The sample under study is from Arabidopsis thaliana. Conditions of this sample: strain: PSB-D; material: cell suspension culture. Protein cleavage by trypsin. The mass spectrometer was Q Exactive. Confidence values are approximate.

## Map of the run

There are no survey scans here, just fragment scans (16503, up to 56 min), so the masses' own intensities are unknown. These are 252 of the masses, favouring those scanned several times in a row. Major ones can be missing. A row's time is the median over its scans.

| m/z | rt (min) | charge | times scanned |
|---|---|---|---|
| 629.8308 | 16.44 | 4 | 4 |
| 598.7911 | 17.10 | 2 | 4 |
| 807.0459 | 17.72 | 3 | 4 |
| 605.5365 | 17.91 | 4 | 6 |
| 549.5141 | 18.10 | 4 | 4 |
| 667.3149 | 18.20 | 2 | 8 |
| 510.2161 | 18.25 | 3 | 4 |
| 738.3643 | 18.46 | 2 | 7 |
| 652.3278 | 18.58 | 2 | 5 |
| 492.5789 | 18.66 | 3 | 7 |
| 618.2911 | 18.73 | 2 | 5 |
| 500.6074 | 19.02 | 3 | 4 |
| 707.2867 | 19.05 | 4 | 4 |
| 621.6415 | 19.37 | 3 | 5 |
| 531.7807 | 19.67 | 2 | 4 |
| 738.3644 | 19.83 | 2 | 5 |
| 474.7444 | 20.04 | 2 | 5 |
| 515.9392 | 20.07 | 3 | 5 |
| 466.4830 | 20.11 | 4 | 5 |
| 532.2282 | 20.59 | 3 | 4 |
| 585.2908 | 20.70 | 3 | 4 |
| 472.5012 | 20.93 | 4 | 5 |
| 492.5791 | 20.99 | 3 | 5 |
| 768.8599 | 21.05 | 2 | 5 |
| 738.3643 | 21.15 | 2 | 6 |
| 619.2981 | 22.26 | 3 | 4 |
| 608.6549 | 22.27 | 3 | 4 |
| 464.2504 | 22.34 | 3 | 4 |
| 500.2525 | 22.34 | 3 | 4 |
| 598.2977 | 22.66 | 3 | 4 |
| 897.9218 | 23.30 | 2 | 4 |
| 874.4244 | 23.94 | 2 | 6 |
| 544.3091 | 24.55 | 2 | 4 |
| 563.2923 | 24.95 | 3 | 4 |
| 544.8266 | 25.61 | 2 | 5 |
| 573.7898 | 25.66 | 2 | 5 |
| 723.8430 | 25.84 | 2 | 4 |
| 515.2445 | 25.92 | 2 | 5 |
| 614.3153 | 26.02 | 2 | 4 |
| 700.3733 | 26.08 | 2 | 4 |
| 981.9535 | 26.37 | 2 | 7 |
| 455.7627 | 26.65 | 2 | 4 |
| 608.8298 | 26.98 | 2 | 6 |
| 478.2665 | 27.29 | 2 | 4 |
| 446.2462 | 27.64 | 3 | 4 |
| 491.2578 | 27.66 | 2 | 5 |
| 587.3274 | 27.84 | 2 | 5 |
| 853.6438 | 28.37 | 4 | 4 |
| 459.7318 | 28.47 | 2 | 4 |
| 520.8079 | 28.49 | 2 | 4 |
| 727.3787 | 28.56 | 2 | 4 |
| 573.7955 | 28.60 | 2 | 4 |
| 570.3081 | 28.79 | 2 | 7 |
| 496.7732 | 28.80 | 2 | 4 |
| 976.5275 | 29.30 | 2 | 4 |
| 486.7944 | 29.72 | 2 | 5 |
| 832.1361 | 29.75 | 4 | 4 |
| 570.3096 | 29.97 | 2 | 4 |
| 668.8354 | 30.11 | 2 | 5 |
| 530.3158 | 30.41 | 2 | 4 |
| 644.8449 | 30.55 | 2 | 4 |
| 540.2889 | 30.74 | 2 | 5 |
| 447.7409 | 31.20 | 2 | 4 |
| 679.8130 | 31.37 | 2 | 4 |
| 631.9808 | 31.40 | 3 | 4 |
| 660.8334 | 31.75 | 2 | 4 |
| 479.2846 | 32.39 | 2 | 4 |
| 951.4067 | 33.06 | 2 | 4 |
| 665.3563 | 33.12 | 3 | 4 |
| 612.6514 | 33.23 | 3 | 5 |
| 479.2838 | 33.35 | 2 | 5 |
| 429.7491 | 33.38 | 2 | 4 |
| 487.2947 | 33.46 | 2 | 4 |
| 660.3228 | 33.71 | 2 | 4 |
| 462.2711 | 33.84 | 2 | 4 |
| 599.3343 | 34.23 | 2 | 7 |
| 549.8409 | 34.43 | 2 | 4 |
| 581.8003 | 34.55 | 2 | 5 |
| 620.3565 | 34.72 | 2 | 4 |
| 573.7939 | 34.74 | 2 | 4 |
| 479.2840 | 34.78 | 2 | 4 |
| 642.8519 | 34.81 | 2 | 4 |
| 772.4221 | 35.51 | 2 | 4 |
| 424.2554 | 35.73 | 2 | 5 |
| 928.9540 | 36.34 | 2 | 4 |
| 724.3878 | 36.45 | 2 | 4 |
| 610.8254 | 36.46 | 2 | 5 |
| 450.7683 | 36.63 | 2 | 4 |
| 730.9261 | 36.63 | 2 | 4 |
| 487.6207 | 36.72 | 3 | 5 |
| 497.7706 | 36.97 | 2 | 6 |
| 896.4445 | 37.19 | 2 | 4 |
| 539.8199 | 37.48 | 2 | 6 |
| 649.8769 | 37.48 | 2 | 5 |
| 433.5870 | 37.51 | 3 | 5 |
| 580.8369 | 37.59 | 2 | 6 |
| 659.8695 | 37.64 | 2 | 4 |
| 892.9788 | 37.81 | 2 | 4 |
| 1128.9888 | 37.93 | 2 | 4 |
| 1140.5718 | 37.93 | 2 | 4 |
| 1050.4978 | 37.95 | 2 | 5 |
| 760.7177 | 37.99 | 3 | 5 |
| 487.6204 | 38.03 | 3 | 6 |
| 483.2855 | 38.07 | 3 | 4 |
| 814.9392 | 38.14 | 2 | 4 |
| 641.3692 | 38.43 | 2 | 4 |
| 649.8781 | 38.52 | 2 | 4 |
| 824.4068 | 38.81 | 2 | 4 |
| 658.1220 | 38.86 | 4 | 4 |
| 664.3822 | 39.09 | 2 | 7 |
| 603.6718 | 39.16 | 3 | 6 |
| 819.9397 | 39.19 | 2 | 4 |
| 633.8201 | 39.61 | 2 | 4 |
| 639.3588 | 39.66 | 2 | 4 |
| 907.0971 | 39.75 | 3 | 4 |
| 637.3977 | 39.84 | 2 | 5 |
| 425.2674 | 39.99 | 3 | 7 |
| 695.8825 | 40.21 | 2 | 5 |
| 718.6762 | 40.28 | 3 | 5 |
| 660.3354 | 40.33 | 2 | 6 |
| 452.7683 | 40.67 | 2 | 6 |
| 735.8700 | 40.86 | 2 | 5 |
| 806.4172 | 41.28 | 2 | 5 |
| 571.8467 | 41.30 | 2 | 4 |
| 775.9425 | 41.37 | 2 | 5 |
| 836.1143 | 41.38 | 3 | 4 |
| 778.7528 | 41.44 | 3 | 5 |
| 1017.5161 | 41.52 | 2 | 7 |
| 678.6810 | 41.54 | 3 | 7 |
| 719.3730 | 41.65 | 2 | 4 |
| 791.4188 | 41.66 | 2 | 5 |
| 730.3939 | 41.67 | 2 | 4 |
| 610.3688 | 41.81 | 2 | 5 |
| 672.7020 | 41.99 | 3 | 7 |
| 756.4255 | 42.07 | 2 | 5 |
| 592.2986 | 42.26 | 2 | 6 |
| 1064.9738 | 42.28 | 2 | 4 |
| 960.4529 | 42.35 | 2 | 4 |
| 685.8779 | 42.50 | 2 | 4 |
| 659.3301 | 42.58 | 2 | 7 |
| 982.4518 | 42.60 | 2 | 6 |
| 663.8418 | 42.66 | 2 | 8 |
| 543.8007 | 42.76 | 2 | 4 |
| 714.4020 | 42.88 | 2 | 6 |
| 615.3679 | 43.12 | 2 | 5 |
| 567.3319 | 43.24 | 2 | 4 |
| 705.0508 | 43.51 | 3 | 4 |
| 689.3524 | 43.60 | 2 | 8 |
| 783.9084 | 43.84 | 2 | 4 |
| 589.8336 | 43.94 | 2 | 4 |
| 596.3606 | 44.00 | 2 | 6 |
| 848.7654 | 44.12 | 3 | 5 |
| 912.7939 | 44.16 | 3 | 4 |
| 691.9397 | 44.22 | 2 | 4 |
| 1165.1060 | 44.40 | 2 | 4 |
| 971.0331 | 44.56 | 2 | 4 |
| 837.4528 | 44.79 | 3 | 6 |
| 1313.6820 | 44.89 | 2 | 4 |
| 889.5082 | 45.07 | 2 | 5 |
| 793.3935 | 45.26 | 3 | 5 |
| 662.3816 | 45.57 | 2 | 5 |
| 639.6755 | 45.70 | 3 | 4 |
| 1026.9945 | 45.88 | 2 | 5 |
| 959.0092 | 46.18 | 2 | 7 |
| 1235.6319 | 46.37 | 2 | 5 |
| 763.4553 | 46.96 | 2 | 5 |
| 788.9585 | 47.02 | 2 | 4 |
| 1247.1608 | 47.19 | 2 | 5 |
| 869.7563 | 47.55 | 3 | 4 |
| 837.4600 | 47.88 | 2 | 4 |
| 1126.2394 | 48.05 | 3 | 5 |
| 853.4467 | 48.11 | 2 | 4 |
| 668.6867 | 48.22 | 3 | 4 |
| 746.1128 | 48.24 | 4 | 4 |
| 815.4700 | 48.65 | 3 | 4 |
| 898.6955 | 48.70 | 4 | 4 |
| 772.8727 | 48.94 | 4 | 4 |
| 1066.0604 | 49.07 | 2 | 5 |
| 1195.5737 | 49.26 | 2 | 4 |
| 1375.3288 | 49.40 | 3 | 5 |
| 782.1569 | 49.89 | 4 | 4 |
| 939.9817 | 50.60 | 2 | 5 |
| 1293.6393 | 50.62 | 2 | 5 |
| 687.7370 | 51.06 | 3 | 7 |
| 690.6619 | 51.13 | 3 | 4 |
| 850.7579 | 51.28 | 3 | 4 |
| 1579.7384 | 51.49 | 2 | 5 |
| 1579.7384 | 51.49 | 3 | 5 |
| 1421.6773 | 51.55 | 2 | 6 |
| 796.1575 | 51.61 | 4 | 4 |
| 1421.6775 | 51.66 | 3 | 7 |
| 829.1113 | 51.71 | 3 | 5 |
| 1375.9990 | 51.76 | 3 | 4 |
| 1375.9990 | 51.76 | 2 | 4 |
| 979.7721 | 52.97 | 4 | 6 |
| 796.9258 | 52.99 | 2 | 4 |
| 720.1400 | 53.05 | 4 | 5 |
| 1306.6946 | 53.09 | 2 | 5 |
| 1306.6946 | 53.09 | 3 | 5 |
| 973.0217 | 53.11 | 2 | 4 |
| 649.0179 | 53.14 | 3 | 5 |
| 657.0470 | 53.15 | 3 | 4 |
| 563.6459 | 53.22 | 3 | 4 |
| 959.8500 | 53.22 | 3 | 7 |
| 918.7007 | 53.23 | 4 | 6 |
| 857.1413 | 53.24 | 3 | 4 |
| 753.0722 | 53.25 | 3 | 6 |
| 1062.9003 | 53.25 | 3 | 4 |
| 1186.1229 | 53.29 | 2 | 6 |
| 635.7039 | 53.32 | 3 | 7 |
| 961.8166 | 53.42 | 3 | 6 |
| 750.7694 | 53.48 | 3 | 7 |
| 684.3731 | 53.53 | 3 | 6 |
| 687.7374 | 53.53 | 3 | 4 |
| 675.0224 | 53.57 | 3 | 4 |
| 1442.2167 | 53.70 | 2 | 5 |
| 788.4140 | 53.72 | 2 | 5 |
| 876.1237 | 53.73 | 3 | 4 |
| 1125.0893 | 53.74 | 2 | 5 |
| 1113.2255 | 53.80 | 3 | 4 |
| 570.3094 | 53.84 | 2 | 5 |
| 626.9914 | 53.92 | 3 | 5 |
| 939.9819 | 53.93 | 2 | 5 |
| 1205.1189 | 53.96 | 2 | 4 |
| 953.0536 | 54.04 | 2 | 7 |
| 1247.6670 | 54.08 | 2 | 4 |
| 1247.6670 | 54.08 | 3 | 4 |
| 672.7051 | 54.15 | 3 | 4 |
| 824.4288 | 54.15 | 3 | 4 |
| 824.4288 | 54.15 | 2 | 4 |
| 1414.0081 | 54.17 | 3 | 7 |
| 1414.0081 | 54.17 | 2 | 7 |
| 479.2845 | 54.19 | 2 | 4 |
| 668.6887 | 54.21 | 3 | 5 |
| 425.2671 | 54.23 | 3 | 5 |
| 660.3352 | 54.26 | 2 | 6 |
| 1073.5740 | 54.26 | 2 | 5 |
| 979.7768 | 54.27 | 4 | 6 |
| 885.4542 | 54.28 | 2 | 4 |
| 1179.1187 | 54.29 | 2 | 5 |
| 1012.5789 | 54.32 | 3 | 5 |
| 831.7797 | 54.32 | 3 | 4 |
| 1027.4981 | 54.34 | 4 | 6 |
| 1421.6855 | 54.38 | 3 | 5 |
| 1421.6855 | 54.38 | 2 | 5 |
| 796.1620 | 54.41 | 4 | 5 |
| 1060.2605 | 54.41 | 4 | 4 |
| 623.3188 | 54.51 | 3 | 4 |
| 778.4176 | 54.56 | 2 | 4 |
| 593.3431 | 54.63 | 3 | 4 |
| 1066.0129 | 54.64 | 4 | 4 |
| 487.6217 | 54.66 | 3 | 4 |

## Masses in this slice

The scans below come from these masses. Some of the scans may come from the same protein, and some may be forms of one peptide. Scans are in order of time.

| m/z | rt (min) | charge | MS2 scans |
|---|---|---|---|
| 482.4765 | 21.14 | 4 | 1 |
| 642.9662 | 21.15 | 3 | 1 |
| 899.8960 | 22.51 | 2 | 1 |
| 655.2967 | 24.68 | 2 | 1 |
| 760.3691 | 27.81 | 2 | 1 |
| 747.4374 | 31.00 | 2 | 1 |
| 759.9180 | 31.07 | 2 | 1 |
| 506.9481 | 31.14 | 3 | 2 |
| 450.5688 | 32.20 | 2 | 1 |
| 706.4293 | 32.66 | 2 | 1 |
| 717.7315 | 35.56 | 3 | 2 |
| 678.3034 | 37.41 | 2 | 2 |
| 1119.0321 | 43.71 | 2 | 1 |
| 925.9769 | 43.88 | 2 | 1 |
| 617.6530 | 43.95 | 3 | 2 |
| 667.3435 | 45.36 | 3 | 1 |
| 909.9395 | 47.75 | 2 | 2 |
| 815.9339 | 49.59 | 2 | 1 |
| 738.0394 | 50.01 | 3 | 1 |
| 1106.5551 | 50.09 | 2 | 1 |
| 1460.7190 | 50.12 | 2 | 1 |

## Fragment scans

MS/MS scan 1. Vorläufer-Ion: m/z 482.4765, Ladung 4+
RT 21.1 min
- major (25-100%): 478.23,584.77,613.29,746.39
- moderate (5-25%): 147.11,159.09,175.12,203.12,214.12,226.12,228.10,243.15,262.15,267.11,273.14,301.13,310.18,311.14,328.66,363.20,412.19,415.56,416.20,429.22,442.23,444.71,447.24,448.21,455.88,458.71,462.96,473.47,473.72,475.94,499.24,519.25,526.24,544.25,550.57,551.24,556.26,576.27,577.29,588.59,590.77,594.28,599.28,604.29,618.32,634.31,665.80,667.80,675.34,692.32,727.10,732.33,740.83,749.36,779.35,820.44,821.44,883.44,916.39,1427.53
Peaks accounted for: 613.29 y11 2+; 746.39 y6; 584.77 y10 2+; 310.18 y2; 675.34 y5; 576.27 y4; 273.14 int. NW-CO; 159.09 immonium W; 604.29 y11-H2O 2+; 544.25 b4; 226.12 b2-NH3; 447.24 y3; 301.13 int. NW; 740.83 b14 2+; 147.11 y1; 883.44 y7; 499.24 y8 2+; 556.26 y9 2+; 526.24 b4-H2O; 267.11 int. EH; 442.23 y7 2+; 429.22 b3; 732.33 b14-NH3 2+; 667.80 b13-NH3 2+; 412.19 b3-NH3; 692.32 y13 2+; 594.28 b16 3+; 243.15 b2
Likeliest peptide: KNWDGTGGNNHAVEHYK
Match confidence: very strong, 99%

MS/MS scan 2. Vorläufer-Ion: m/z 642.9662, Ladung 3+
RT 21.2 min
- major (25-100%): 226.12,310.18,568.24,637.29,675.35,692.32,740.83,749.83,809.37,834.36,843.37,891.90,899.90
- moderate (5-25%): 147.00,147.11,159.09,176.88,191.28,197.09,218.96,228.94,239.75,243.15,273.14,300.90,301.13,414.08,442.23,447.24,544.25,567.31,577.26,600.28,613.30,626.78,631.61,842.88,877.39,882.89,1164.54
The same neutral mass as scan 1, in a different charge state and at about the same time. The peaks in common include that scan's b14 2+, y1, y2, y3, y5, y7 2+, y11 2+ and y13 2+.
Peaks accounted for: 637.29 parent-NH3 3+; 899.90 y16 2+; 749.83 y14 2+; 692.32 y13 2+; 310.18 y2; 740.83 b14 2+; 809.37 b15 2+; 834.36 y15-NH3 2+; 675.35 y5; 226.12 b2-NH3; 544.25 b4; 273.14 int. NW-CO; 842.88 y15 2+; 147.11 y1; 447.24 y3; 626.78 b12 2+; 301.13 int. NW; 613.30 y11 2+; 442.23 y7 2+; 159.09 immonium W; 243.15 b2
Likeliest peptide: KNWDGTGGNNHAVEHYK
Match confidence: very strong, 99%

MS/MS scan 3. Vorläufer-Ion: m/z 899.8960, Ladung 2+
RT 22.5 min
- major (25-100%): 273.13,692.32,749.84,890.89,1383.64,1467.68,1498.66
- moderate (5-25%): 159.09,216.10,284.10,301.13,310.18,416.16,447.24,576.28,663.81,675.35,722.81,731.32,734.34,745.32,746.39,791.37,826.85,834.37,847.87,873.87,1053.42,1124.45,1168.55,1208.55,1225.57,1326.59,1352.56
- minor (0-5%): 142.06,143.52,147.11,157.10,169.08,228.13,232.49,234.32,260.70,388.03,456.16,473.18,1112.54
Compared with scan 2, the neutral mass is about 128.10 Da lighter. Recurring here: that scan's y1, y2, y3, y5, y13 2+ and y14 2+. Shifted by that mass, divided by the ion's charge: that scan's b4 to 416.16 (b3 here), b15 2+ to 745.32 (b14 2+ here).
Peaks accounted for: 890.89 parent-H2O 2+; 692.32 y13 2+; 1498.66 y14; 1383.64 y13; 273.13 a2; 749.84 y14 2+; 1225.57 y11; 301.13 b2; 447.24 y3; 826.85 b15 2+; 310.18 y2; 745.32 b14 2+; 576.28 y4; 746.39 y6; 216.10 int. GTG; 1352.56 b13; 675.35 y5; 834.37 y15-NH3 2+; 663.81 y12 2+; 416.16 b3; 1168.55 y10; 159.09 immonium W; 284.10 b2-NH3; 1053.42 b10; 1124.45 b11; 1208.55 y11-NH3; 473.18 b4; 456.16 b4-NH3; 147.11 y1
Likeliest peptide: NWDGTGGNNHAVEHYK
Match confidence: very strong, 99%

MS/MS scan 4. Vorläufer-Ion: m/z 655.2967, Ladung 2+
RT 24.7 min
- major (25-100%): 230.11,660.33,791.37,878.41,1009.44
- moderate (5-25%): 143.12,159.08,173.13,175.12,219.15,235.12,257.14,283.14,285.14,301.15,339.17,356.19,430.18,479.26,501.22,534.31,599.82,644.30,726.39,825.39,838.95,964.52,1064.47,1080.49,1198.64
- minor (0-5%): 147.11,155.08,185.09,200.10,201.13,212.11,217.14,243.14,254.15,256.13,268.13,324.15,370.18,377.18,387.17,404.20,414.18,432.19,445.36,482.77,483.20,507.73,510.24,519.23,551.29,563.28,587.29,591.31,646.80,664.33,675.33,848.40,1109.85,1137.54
Peaks accounted for: 660.33 y6; 878.41 y8; 1009.44 y9; 230.11 b3; 791.37 y7; 1080.49 y10; 159.08 b2; 301.15 b4; 175.12 y1; 501.22 b6-H2O; 283.14 b4-H2O; 414.18 b5-H2O; 432.19 b5; 519.23 b6; 404.20 a5; 563.28 y5; 200.10 int. GAA; 377.18 y3
Likeliest peptide: TGAAMSMPVSSDR
Match confidence: very strong, 99%

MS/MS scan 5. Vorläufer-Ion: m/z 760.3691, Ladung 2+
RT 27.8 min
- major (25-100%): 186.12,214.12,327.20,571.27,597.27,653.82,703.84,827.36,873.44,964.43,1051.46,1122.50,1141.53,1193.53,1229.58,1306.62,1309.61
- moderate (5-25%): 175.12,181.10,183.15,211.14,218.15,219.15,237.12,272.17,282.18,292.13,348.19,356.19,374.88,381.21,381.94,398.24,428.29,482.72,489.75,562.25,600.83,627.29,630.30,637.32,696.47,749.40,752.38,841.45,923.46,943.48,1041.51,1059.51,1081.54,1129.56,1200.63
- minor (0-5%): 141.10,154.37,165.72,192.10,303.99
Peaks accounted for: 1193.53 y11; 214.12 b2; 1051.46 y9; 653.82 y12 2+; 186.12 a2; 1306.62 y12; 1122.50 y10; 964.43 y8; 827.36 y7; 597.27 y11 2+; 327.20 b3; 175.12 y1; 398.24 b4; 627.29 y5; 381.21 b4-NH3; 482.72 y8 2+
Likeliest peptide: NVIAASHAEFSSMR
Match confidence: very strong, 99%

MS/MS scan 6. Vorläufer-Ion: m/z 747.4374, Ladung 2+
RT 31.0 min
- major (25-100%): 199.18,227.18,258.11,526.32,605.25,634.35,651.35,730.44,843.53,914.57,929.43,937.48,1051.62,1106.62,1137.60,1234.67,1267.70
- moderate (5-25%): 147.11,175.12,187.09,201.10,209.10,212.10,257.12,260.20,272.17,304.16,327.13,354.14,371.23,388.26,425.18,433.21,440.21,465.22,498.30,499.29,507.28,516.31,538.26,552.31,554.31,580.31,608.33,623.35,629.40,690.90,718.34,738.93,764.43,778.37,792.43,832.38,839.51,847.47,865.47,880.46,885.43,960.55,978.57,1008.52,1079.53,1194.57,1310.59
Peaks accounted for: 634.35 y11 2+; 914.57 y8; 526.32 y9 2+; 1267.70 y11; 843.53 y7; 199.18 a2; 730.44 y6; 651.35 b6; 1051.62 y9; 1234.67 b11; 1106.62 b10; 227.18 b2; 552.31 a5; 147.11 y1; 580.31 b5; 629.40 y5; 764.43 b7; 260.20 y2; 690.90 y12 2+; 960.55 b9-H2O; 516.31 y4; 425.18 int. SEHA; 354.14 int. SEH; 847.47 b8-H2O; 498.30 y4-H2O; 978.57 b9; 371.23 y3-NH3; 388.26 y3; 865.47 b8; 257.12 int. QQ; 738.93 parent-NH3 2+; 623.35 a6; 209.10 int. HA; 499.29 y4-NH3
Likeliest peptide: LISEHALTLQQIK
Match confidence: very strong, 99%

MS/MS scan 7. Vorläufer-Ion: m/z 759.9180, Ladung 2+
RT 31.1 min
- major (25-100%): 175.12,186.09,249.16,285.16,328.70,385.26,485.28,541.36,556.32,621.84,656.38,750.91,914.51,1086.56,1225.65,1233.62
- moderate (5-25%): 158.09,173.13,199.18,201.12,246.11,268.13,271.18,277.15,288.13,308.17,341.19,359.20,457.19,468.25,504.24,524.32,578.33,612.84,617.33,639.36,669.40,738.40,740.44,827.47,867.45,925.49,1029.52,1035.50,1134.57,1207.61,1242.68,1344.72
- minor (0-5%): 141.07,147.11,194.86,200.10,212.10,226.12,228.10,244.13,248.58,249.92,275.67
Peaks accounted for: 750.91 parent-H2O 2+; 541.36 y4; 249.16 a2; 656.38 y5; 621.84 y11 2+; 1225.65 y11-NH3; 175.12 y1; 385.26 y3; 1344.72 b12; 158.09 y1-NH3; 277.15 b2; 1134.57 b10; 1242.68 y11; 639.36 y5-NH3; 504.24 b5-H2O; 201.12 int. IS; 246.11 int. SGT; 612.84 y11-H2O 2+; 578.33 y10 2+; 617.33 b6-H2O; 173.13 int. IS-CO; 228.10 int. SGT-H2O
Likeliest peptide: YISGTILDDRPIR
Match confidence: very strong, 99%
Probably mixed in: NAVFGDSSALAPGGVR/2 at m/z 759.39, with 186.09 b2; 285.16 b3; 485.28 y5; 669.40 y7; 740.44 y8; 827.47 y9; 914.51 y10; 1086.56 y12; 1233.62 y13

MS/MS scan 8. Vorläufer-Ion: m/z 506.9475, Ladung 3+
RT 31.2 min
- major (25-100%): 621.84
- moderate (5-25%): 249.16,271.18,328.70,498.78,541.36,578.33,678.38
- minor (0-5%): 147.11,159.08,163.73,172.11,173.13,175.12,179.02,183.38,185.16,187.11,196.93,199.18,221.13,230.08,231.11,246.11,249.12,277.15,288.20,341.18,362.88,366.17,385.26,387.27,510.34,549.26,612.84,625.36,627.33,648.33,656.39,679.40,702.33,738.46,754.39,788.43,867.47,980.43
Same neutral mass as scan 7, at another charge and at about the same time. Shared peaks include scan 7's b2, y1, y3, y4, y5, y10 2+ and y11 2+.
Peaks accounted for: 621.84 y11 2+; 249.16 a2; 328.70 y5 2+; 678.38 y12 2+; 578.33 y10 2+; 271.18 y4 2+; 541.36 y4; 867.47 y7-NH3; 175.12 y1; 385.26 y3; 277.15 b2; 612.84 y11-H2O 2+; 656.39 y5; 246.11 int. SGT; 288.20 y2; 159.08 int. GT
Likeliest peptide: YISGTILDDRPIR
Match confidence: very strong, 99%

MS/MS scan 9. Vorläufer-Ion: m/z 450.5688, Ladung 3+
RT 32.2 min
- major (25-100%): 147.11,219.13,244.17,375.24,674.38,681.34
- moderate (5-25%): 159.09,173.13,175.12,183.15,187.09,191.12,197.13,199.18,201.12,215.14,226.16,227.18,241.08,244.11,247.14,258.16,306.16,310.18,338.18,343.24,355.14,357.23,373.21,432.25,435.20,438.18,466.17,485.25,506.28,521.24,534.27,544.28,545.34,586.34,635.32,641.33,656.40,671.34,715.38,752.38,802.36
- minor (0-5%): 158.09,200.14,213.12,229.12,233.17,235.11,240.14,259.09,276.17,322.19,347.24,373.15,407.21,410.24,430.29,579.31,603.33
Peaks accounted for: 244.17 y2; 375.24 b3; 147.11 y1; 159.09 immonium W; 586.34 y5; 506.28 b4; 635.32 b5; 343.24 y3; 226.16 y2-H2O; 357.23 b3-H2O; 715.38 y6; 258.16 b2-H2O; 355.14 int. EGW-H2O; 373.15 int. EGW; 347.24 a3; 276.17 b2
Likeliest peptide: KFVMEEGWVPK
Match confidence: very strong, 99%

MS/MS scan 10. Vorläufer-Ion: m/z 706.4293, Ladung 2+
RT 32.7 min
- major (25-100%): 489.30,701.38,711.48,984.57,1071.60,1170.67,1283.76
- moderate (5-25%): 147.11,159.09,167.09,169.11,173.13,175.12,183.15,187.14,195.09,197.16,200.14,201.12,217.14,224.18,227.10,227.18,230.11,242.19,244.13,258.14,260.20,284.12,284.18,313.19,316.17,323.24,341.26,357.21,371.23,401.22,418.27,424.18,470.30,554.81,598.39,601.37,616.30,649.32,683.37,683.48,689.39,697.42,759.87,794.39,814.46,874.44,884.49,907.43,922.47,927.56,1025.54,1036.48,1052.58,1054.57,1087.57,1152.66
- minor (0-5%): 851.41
Peaks accounted for: 701.38 y7; 1071.60 y11; 1170.67 y12; 489.30 y5; 711.48 b7; 984.57 y10; 1283.76 y13; 147.11 y1; 814.46 y8; 341.26 b3; 242.19 b2; 598.39 b6; 697.42 parent-H2O 2+; 323.24 b3-H2O; 927.56 y9; 260.20 y2; 683.37 y7-H2O; 224.18 b2-H2O; 357.21 int. LVSG; 258.14 int. SGL; 371.23 int. SGLI; 1152.66 b12; 1054.57 y11-NH3; 227.18 int. LI; 284.12 int. PDA; 418.27 y4; 683.48 a7; 230.11 int. AGT; 244.13 int. VSG
Likeliest peptide: KLVSGLIPDAGTLK
Match confidence: very strong, 99%

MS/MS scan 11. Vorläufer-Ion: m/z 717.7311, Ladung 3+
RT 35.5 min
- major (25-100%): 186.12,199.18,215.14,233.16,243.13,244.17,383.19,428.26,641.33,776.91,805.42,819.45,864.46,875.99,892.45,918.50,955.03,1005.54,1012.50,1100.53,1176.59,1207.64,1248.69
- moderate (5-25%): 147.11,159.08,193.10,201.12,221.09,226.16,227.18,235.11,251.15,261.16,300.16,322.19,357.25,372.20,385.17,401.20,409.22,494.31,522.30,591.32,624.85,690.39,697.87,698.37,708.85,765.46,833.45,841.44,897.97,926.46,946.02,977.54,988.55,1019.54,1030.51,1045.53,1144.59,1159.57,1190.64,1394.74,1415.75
Peaks accounted for: 1248.69 y12; 819.45 y16 2+; 244.17 y2; 215.14 a2; 955.03 y19 2+; 243.13 b2; 186.12 int. GK; 383.19 b4-H2O; 875.99 y17 2+; 765.46 y7; 401.20 b4; 624.85 y12 2+; 300.16 b3; 251.15 int. IH; 1019.54 y20 2+; 494.31 y4; 946.02 y19-H2O 2+; 147.11 y1; 385.17 int. PTAD; 409.22 int. SAIH; 226.16 y2-H2O; 897.97 b18 2+; 357.25 y3; 322.19 int. AIH
Likeliest peptide: LEGTIGFGKPTADVSAIHIPK
Match confidence: very strong, 99%

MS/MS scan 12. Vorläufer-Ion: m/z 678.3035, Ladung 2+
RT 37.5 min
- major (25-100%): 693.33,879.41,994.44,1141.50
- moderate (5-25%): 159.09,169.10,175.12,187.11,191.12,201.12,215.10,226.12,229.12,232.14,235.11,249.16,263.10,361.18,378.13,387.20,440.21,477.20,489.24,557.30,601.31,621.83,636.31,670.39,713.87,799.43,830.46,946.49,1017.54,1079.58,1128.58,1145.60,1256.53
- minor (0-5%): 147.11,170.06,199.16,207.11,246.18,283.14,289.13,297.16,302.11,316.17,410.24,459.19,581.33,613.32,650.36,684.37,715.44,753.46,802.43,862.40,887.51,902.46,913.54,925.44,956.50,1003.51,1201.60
Peaks accounted for: 693.33 y6; 879.41 y7; 994.44 y8; 1141.50 y9; 1256.53 y10; 159.09 immonium W; 215.10 b2; 636.31 y5; 235.11 int. DF-CO; 187.11 a2; 489.24 y4; 263.10 int. DF; 175.12 y1; 477.20 b4; 232.14 y2; 378.13 int. DFD; 361.18 y3; 440.21 y7 2+; 302.11 int. DW; 459.19 b4-H2O
Likeliest peptide: VDFDWGFQEGR
Match confidence: very strong, 99%

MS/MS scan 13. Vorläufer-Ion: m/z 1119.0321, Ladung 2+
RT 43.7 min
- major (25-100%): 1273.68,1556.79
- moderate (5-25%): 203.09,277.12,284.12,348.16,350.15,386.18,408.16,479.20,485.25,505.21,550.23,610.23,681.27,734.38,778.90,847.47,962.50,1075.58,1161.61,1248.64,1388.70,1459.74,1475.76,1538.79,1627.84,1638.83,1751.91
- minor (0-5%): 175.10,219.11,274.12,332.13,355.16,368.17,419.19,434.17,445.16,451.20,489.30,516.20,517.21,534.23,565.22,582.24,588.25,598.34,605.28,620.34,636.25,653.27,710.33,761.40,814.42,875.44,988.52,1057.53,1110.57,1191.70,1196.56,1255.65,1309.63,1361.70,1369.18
Peaks accounted for: 1556.79 y14; 1273.68 y11; 1627.84 y15; 479.20 b4; 778.90 y14 2+; 1388.70 y12; 681.27 b6; 847.47 y7; 350.15 b3; 277.12 int. FE; 962.50 y8; 734.38 y6; 408.16 int. FEM; 1538.79 y14-H2O; 284.12 int. PAD; 203.09 b2; 1075.58 y9; 1459.74 y13; 610.23 b5; 348.16 int. AFE; 814.42 y15 2+; 451.20 a4; 1255.65 y11-H2O; 332.13 int. EMA; 620.34 y5; 219.11 int. AF; 489.30 y4; 653.27 a6; 582.24 a5; 355.16 int. APAD
Likeliest peptide: MAFEMAPADPTLDLNMQLTK
Match confidence: very strong, 99%
Probably mixed in: FTHVLYNLSPAELYEQAIK/2 at m/z 1118.59, with 386.18 b3; 485.25 b4; 598.34 b5; 761.40 b6; 988.52 b8; 1161.61 y10; 1248.64 y11; 1638.83 y14; 1751.91 y15

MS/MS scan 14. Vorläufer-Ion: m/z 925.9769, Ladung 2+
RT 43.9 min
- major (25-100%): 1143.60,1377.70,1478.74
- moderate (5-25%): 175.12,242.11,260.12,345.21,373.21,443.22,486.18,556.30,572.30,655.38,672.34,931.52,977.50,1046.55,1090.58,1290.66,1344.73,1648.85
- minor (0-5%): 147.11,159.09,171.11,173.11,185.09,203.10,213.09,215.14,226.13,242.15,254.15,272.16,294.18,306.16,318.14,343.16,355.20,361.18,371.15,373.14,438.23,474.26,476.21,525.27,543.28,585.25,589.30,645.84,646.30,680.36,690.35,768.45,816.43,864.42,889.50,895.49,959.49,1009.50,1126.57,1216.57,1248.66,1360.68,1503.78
Peaks accounted for: 1143.60 y9; 1478.74 y12; 1377.70 y11; 1290.66 y10; 242.11 b3-H2O; 931.52 y7; 556.30 y4; 260.12 b3; 572.30 y9 2+; 345.21 a4; 175.12 y1; 443.22 y3; 1046.55 y8; 1648.85 y14; 373.21 b4; 655.38 y5; 272.16 int. TGL; 690.35 b7-H2O; 185.09 b2-H2O; 254.15 int. TGL-H2O; 306.16 y2; 1126.57 y9-NH3; 768.45 y6; 355.20 b4-H2O; 203.10 b2; 543.28 b6-H2O; 645.84 y10 2+; 213.09 int. PD; 474.26 b5; 215.14 int. LT; 171.11 int. GL
Likeliest peptide: TTGLTSFPDYLVLHMR
Match confidence: very strong, 99%

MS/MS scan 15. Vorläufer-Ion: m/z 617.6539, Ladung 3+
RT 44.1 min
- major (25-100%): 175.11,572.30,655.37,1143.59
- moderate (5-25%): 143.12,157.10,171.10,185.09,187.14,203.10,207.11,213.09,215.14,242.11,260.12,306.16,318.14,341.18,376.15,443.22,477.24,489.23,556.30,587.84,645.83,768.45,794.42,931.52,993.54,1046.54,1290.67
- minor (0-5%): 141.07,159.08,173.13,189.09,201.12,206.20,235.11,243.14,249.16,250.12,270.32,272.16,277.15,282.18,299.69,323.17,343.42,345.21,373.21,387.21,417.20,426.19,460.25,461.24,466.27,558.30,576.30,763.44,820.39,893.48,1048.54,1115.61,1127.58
Same neutral mass as scan 14, at another charge and at about the same time. Shared peaks include that scan's y5, y6, y7, y8, y9, y9 2+, y10 and y10 2+.
Peaks accounted for: 1143.59 y9; 572.30 y9 2+; 655.37 y5; 175.11 a2; 556.30 y4; 931.52 y7; 443.22 y3; 242.11 b3-H2O; 645.83 y10 2+; 215.14 int. LT; 1046.54 y8; 768.45 y6; 185.09 b2-H2O; 376.15 int. PDY; 203.10 b2; 187.14 int. LT-CO; 260.12 b3; 213.09 int. PD; 207.11 int. SF-CO; 306.16 y2; 1290.67 y10; 489.23 int. PDYL; 277.15 int. YL; 345.21 a4; 426.19 y3-NH3; 249.16 int. YL-CO; 159.08 int. TG; 235.11 int. SF; 466.27 y7 2+; 373.21 b4; 272.16 int. TGL; 141.07 int. TG-H2O; 189.09 int. TS
Likeliest peptide: TTGLTSFPDYLVLHMR
Match confidence: very strong, 99%

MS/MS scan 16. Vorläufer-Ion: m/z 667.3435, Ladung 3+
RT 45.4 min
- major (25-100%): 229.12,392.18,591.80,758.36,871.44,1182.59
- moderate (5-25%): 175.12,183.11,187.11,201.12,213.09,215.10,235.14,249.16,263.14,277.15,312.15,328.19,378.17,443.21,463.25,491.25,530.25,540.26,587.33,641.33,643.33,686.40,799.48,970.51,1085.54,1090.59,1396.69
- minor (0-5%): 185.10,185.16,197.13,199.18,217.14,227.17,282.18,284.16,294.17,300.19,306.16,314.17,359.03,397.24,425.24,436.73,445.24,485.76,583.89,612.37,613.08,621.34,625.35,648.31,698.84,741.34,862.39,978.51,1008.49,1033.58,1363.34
Peaks accounted for: 1182.59 y10; 591.80 y10 2+; 229.12 b2; 392.18 int. YID; 758.36 y6; 871.44 y7; 328.19 b3; 643.33 y5; 970.51 y8; 1085.54 y9; 213.09 int. PD; 312.15 int. DVP; 530.25 y4; 201.12 a2; 235.14 int. VY-CO; 641.33 y11 2+; 187.11 int. DV-CO; 1396.69 y12; 491.25 b4; 263.14 int. VY; 463.25 a4; 540.26 int. PDVID; 277.15 int. YI; 175.12 y1; 215.10 int. DV; 443.21 y3; 378.17 int. DVY; 485.76 y8 2+; 698.84 y12 2+; 300.19 a3; 425.24 int. IDVP; 306.16 y2; 197.13 int. VP
Likeliest peptide: LDVYIDVPDVIDISHMR
Match confidence: very strong, 99%

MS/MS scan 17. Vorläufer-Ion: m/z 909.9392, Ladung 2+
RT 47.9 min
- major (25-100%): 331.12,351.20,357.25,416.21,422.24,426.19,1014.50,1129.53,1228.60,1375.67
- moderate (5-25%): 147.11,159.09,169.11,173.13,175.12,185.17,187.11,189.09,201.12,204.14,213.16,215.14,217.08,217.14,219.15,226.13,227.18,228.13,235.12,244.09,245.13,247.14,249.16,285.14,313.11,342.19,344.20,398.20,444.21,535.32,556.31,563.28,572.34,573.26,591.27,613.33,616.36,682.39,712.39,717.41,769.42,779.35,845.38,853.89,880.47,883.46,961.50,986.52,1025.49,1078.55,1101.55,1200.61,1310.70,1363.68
Peaks accounted for: 1375.67 y12; 1129.53 y10; 1228.60 y11; 351.20 y3; 422.24 y4; 416.21 a5; 1014.50 y9; 426.19 b5-H2O; 331.12 b4; 228.13 int. GGL; 883.46 y8; 204.14 y2; 217.08 b2; 573.26 b6-H2O; 313.11 b4-H2O; 444.21 b5; 147.11 y1; 189.09 a2; 769.42 y7; 535.32 y5; 563.28 a6; 187.11 y2-NH3; 244.09 int. EGG; 219.15 int. FV-CO; 591.27 b6; 682.39 y6; 247.14 int. FV
Likeliest peptide: SEGGLFVDMNSFLAFGK
Match confidence: very strong, 99%

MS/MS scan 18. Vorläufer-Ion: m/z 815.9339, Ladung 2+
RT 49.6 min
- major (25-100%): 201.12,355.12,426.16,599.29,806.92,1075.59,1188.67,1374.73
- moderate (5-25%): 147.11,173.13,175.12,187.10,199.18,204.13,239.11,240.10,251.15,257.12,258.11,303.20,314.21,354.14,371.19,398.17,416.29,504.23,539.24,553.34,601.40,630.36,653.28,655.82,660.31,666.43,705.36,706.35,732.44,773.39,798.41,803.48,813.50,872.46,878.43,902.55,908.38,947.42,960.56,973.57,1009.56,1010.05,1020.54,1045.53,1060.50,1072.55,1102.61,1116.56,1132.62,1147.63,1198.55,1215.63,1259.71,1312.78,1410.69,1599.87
Peaks accounted for: 806.92 parent-H2O 2+; 355.12 b3-NH3; 1075.59 y9; 426.16 b4-NH3; 1374.73 y12; 599.29 b10-H2O 2+; 1188.67 y10; 960.56 y8; 204.13 y2; 553.34 y5; 240.10 b2-NH3; 303.20 y3; 655.82 b11-H2O 2+; 1060.50 b9-H2O; 813.50 y7; 1259.71 y11; 416.29 y4; 653.28 b6-H2O; 1198.55 b10-NH3; 1410.69 b12-NH3; 666.43 y6; 705.36 b12-H2O 2+; 354.14 b3-H2O; 630.36 y11 2+; 947.42 b8-H2O; 257.12 b2; 147.11 y1; 539.24 b5-NH3; 251.15 int. LH; 239.11 b2-H2O
Likeliest peptide: QQDALDFFLHLVGK
Match confidence: very strong, 99%
Probably mixed in: TVLIPIAHGTEPLEAVAMITVLR/3 at m/z 815.47, with 175.12 y1; 201.12 b2; 314.21 b3; 601.40 y5; 732.44 y6; 803.48 y7; 1599.87 y15

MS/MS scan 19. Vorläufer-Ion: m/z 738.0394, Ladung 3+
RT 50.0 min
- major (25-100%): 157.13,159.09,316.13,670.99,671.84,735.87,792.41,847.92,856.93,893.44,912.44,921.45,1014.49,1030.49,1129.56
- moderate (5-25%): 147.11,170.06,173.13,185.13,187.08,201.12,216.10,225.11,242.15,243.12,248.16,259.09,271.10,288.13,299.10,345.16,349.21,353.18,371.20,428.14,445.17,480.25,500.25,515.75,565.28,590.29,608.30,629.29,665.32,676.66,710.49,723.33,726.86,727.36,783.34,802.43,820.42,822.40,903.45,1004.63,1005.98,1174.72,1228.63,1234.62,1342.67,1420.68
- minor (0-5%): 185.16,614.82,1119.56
Peaks accounted for: 921.45 y16 2+; 159.09 immonium W; 1014.49 y17 2+; 856.93 y15 2+; 157.13 a2; 1030.49 y9; 792.41 y14 2+; 1129.56 y10; 912.44 y16-H2O 2+; 893.44 y8; 316.13 int. WE; 735.87 y13 2+; 847.92 y15-H2O 2+; 671.84 y12 2+; 727.36 y13-NH3 2+; 515.75 y9 2+; 608.30 y5; 1342.67 y12; 822.40 y7; 185.13 b2; 723.33 y6; 445.17 int. WEE; 248.16 y2; 1228.63 y11; 349.21 y3; 288.13 int. WE-CO; 676.66 y17 3+; 371.20 b3; 500.25 b4; 1005.98 y17-NH3 2+; 242.15 int. LQ; 147.11 y1; 726.86 y13-H2O 2+; 565.28 y10 2+; 629.29 b5; 259.09 int. EE; 480.25 y4; 590.29 y5-H2O; 614.82 y11 2+
Likeliest peptide: AIWEELQNVVHAVDQMTTK
Match confidence: very strong, 99%

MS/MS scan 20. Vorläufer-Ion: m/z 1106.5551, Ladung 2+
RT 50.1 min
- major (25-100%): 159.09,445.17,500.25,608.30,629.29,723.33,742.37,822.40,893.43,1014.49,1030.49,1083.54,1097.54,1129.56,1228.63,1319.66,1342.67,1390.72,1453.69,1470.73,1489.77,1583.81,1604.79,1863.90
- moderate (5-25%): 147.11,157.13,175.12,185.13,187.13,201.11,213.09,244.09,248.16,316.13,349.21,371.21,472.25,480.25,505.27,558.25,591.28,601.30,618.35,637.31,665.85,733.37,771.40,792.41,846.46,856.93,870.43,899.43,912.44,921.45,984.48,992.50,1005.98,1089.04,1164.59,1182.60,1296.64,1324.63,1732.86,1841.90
The same neutral mass as scan 19, at another charge and at about the same time. The peaks in common include scan 19's y9, y10, y11, y12, y14 2+, y15 2+, y16 2+ and y17 2+.
Peaks accounted for: 1030.49 y9; 1129.56 y10; 1342.67 y12; 1097.54 parent-H2O 2+; 1014.49 y17 2+; 893.43 y8; 1470.73 y13; 159.09 immonium W; 1604.79 b14; 608.30 y5; 629.29 b5; 723.33 y6; 1083.54 b9; 1489.77 b13; 1583.81 y14; 1390.72 b12; 1453.69 y13-NH3; 1228.63 y11; 1863.90 b16; 742.37 b6; 822.40 y7; 445.17 int. WEE; 500.25 b4; 1319.66 b11; 316.13 int. WE; 349.21 y3; 1841.90 y16; 1732.86 b15; 185.13 b2; 792.41 y14 2+; 1164.59 b10-H2O; 856.93 y15 2+; 921.45 y16 2+; 984.48 b8; 870.43 b7; 248.16 y2; 1005.98 y17-NH3 2+; 480.25 y4; 371.21 b3; 591.28 y5-NH3; 147.11 y1; 1182.60 b10; 157.13 a2; 601.30 a5; 558.25 int. IWEE; 912.44 y16-H2O 2+; 472.25 a4; 244.09 int. DQ
Likeliest peptide: AIWEELQNVVHAVDQMTTK
Match confidence: very strong, 99%

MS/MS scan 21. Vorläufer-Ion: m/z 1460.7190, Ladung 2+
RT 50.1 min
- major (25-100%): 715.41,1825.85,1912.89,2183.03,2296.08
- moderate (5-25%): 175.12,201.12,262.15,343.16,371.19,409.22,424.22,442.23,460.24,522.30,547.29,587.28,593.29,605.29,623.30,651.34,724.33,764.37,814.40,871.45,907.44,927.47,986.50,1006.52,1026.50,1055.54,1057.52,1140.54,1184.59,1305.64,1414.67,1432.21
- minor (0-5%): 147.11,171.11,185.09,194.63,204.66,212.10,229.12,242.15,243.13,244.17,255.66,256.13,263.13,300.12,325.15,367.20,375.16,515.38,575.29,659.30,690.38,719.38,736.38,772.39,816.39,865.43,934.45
Peaks accounted for: 1912.89 y15; 2183.03 y18; 2296.08 y19; 1825.85 y14; 1414.67 y11; 442.23 b5-H2O; 1006.52 b10; 814.40 y6; 1184.59 y9; 343.16 b4-H2O; 409.22 y3; 460.24 b5; 262.15 y2; 522.30 y4; 175.12 y1; 605.29 b6-H2O; 623.30 b6; 1055.54 y8; 651.34 y5; 371.19 int. EQL; 907.44 b9; 201.12 int. TV; 736.38 b7; 243.13 int. EL; 242.15 int. QL; 171.11 int. IG
Likeliest peptide: ASTTVYIGNVSFYTTEEQLYELFSR with an M+2 precursor
Match confidence: very strong, 99%

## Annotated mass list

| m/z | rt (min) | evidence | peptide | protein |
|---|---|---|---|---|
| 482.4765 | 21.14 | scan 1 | KNWDGTGGNNHAVEHYK | UBP14 |
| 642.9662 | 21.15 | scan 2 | KNWDGTGGNNHAVEHYK | UBP14 |
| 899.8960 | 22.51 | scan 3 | NWDGTGGNNHAVEHYK | UBP14 |
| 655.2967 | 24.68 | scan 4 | TGAAMSMPVSSDR | SKIP |
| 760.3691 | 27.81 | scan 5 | NVIAASHAEFSSMR | UBP14 |
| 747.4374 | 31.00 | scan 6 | LISEHALTLQQIK | UBP14 |
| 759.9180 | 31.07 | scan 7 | YISGTILDDRPIR | CBP20 |
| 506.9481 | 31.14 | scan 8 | YISGTILDDRPIR | CBP20 |
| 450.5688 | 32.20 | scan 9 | KFVMEEGWVPK | UBP14 |
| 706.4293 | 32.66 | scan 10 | KLVSGLIPDAGTLK | hypothetical protein (A0A7G2EKA0) |
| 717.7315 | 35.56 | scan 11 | LEGTIGFGKPTADVSAIHIPK | hypothetical protein (A0A7G2EKA0) |
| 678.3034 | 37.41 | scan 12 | VDFDWGFQEGR | CBP20 |
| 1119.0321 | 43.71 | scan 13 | MAFEMAPADPTLDLNMQLTK | UBP14 |
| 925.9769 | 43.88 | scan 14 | TTGLTSFPDYLVLHMR | UBP14 |
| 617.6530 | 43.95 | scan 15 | TTGLTSFPDYLVLHMR | UBP14 |
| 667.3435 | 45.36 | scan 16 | LDVYIDVPDVIDISHMR | UBP14 |
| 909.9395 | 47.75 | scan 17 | SEGGLFVDMNSFLAFGK | UBP14 |
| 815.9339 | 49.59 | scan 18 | QQDALDFFLHLVGK | UBP14 |
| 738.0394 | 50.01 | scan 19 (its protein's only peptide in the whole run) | AIWEELQNVVHAVDQMTTK | BOLA4 (rests on one peptide) |
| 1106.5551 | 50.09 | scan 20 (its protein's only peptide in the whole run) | AIWEELQNVVHAVDQMTTK | BOLA4 (rests on one peptide) |
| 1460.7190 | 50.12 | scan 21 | ASTTVYIGNVSFYTTEEQLYELFSR with an M+2 precursor | CBP20 |

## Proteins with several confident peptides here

- Scans 1, 2, 3, 5, 6, 9, 13, 14, 15, 16, 17 and 18: 10 peptides of Ubiquitin carboxyl-terminal hydrolase 14 (UBP14, Q8L6Y1). These scans cover residues 34-50, 156-168, 203-219, 344-363, 399-426, 543-569 and 571-587 of its 797 residues.
- Scans 7, 8, 12 and 21: 3 peptides of Nuclear cap-binding protein subunit 2 (CBP20, Q9XFD1). These scans cover residues 32-56 and 94-117 of its 257 residues.
- Scans 10 and 11: 2 peptides of hypothetical protein (AT9943_LOCUS9383, A0A7G2EKA0). These scans cover residues 57-77 and 114-127 of its 335 residues.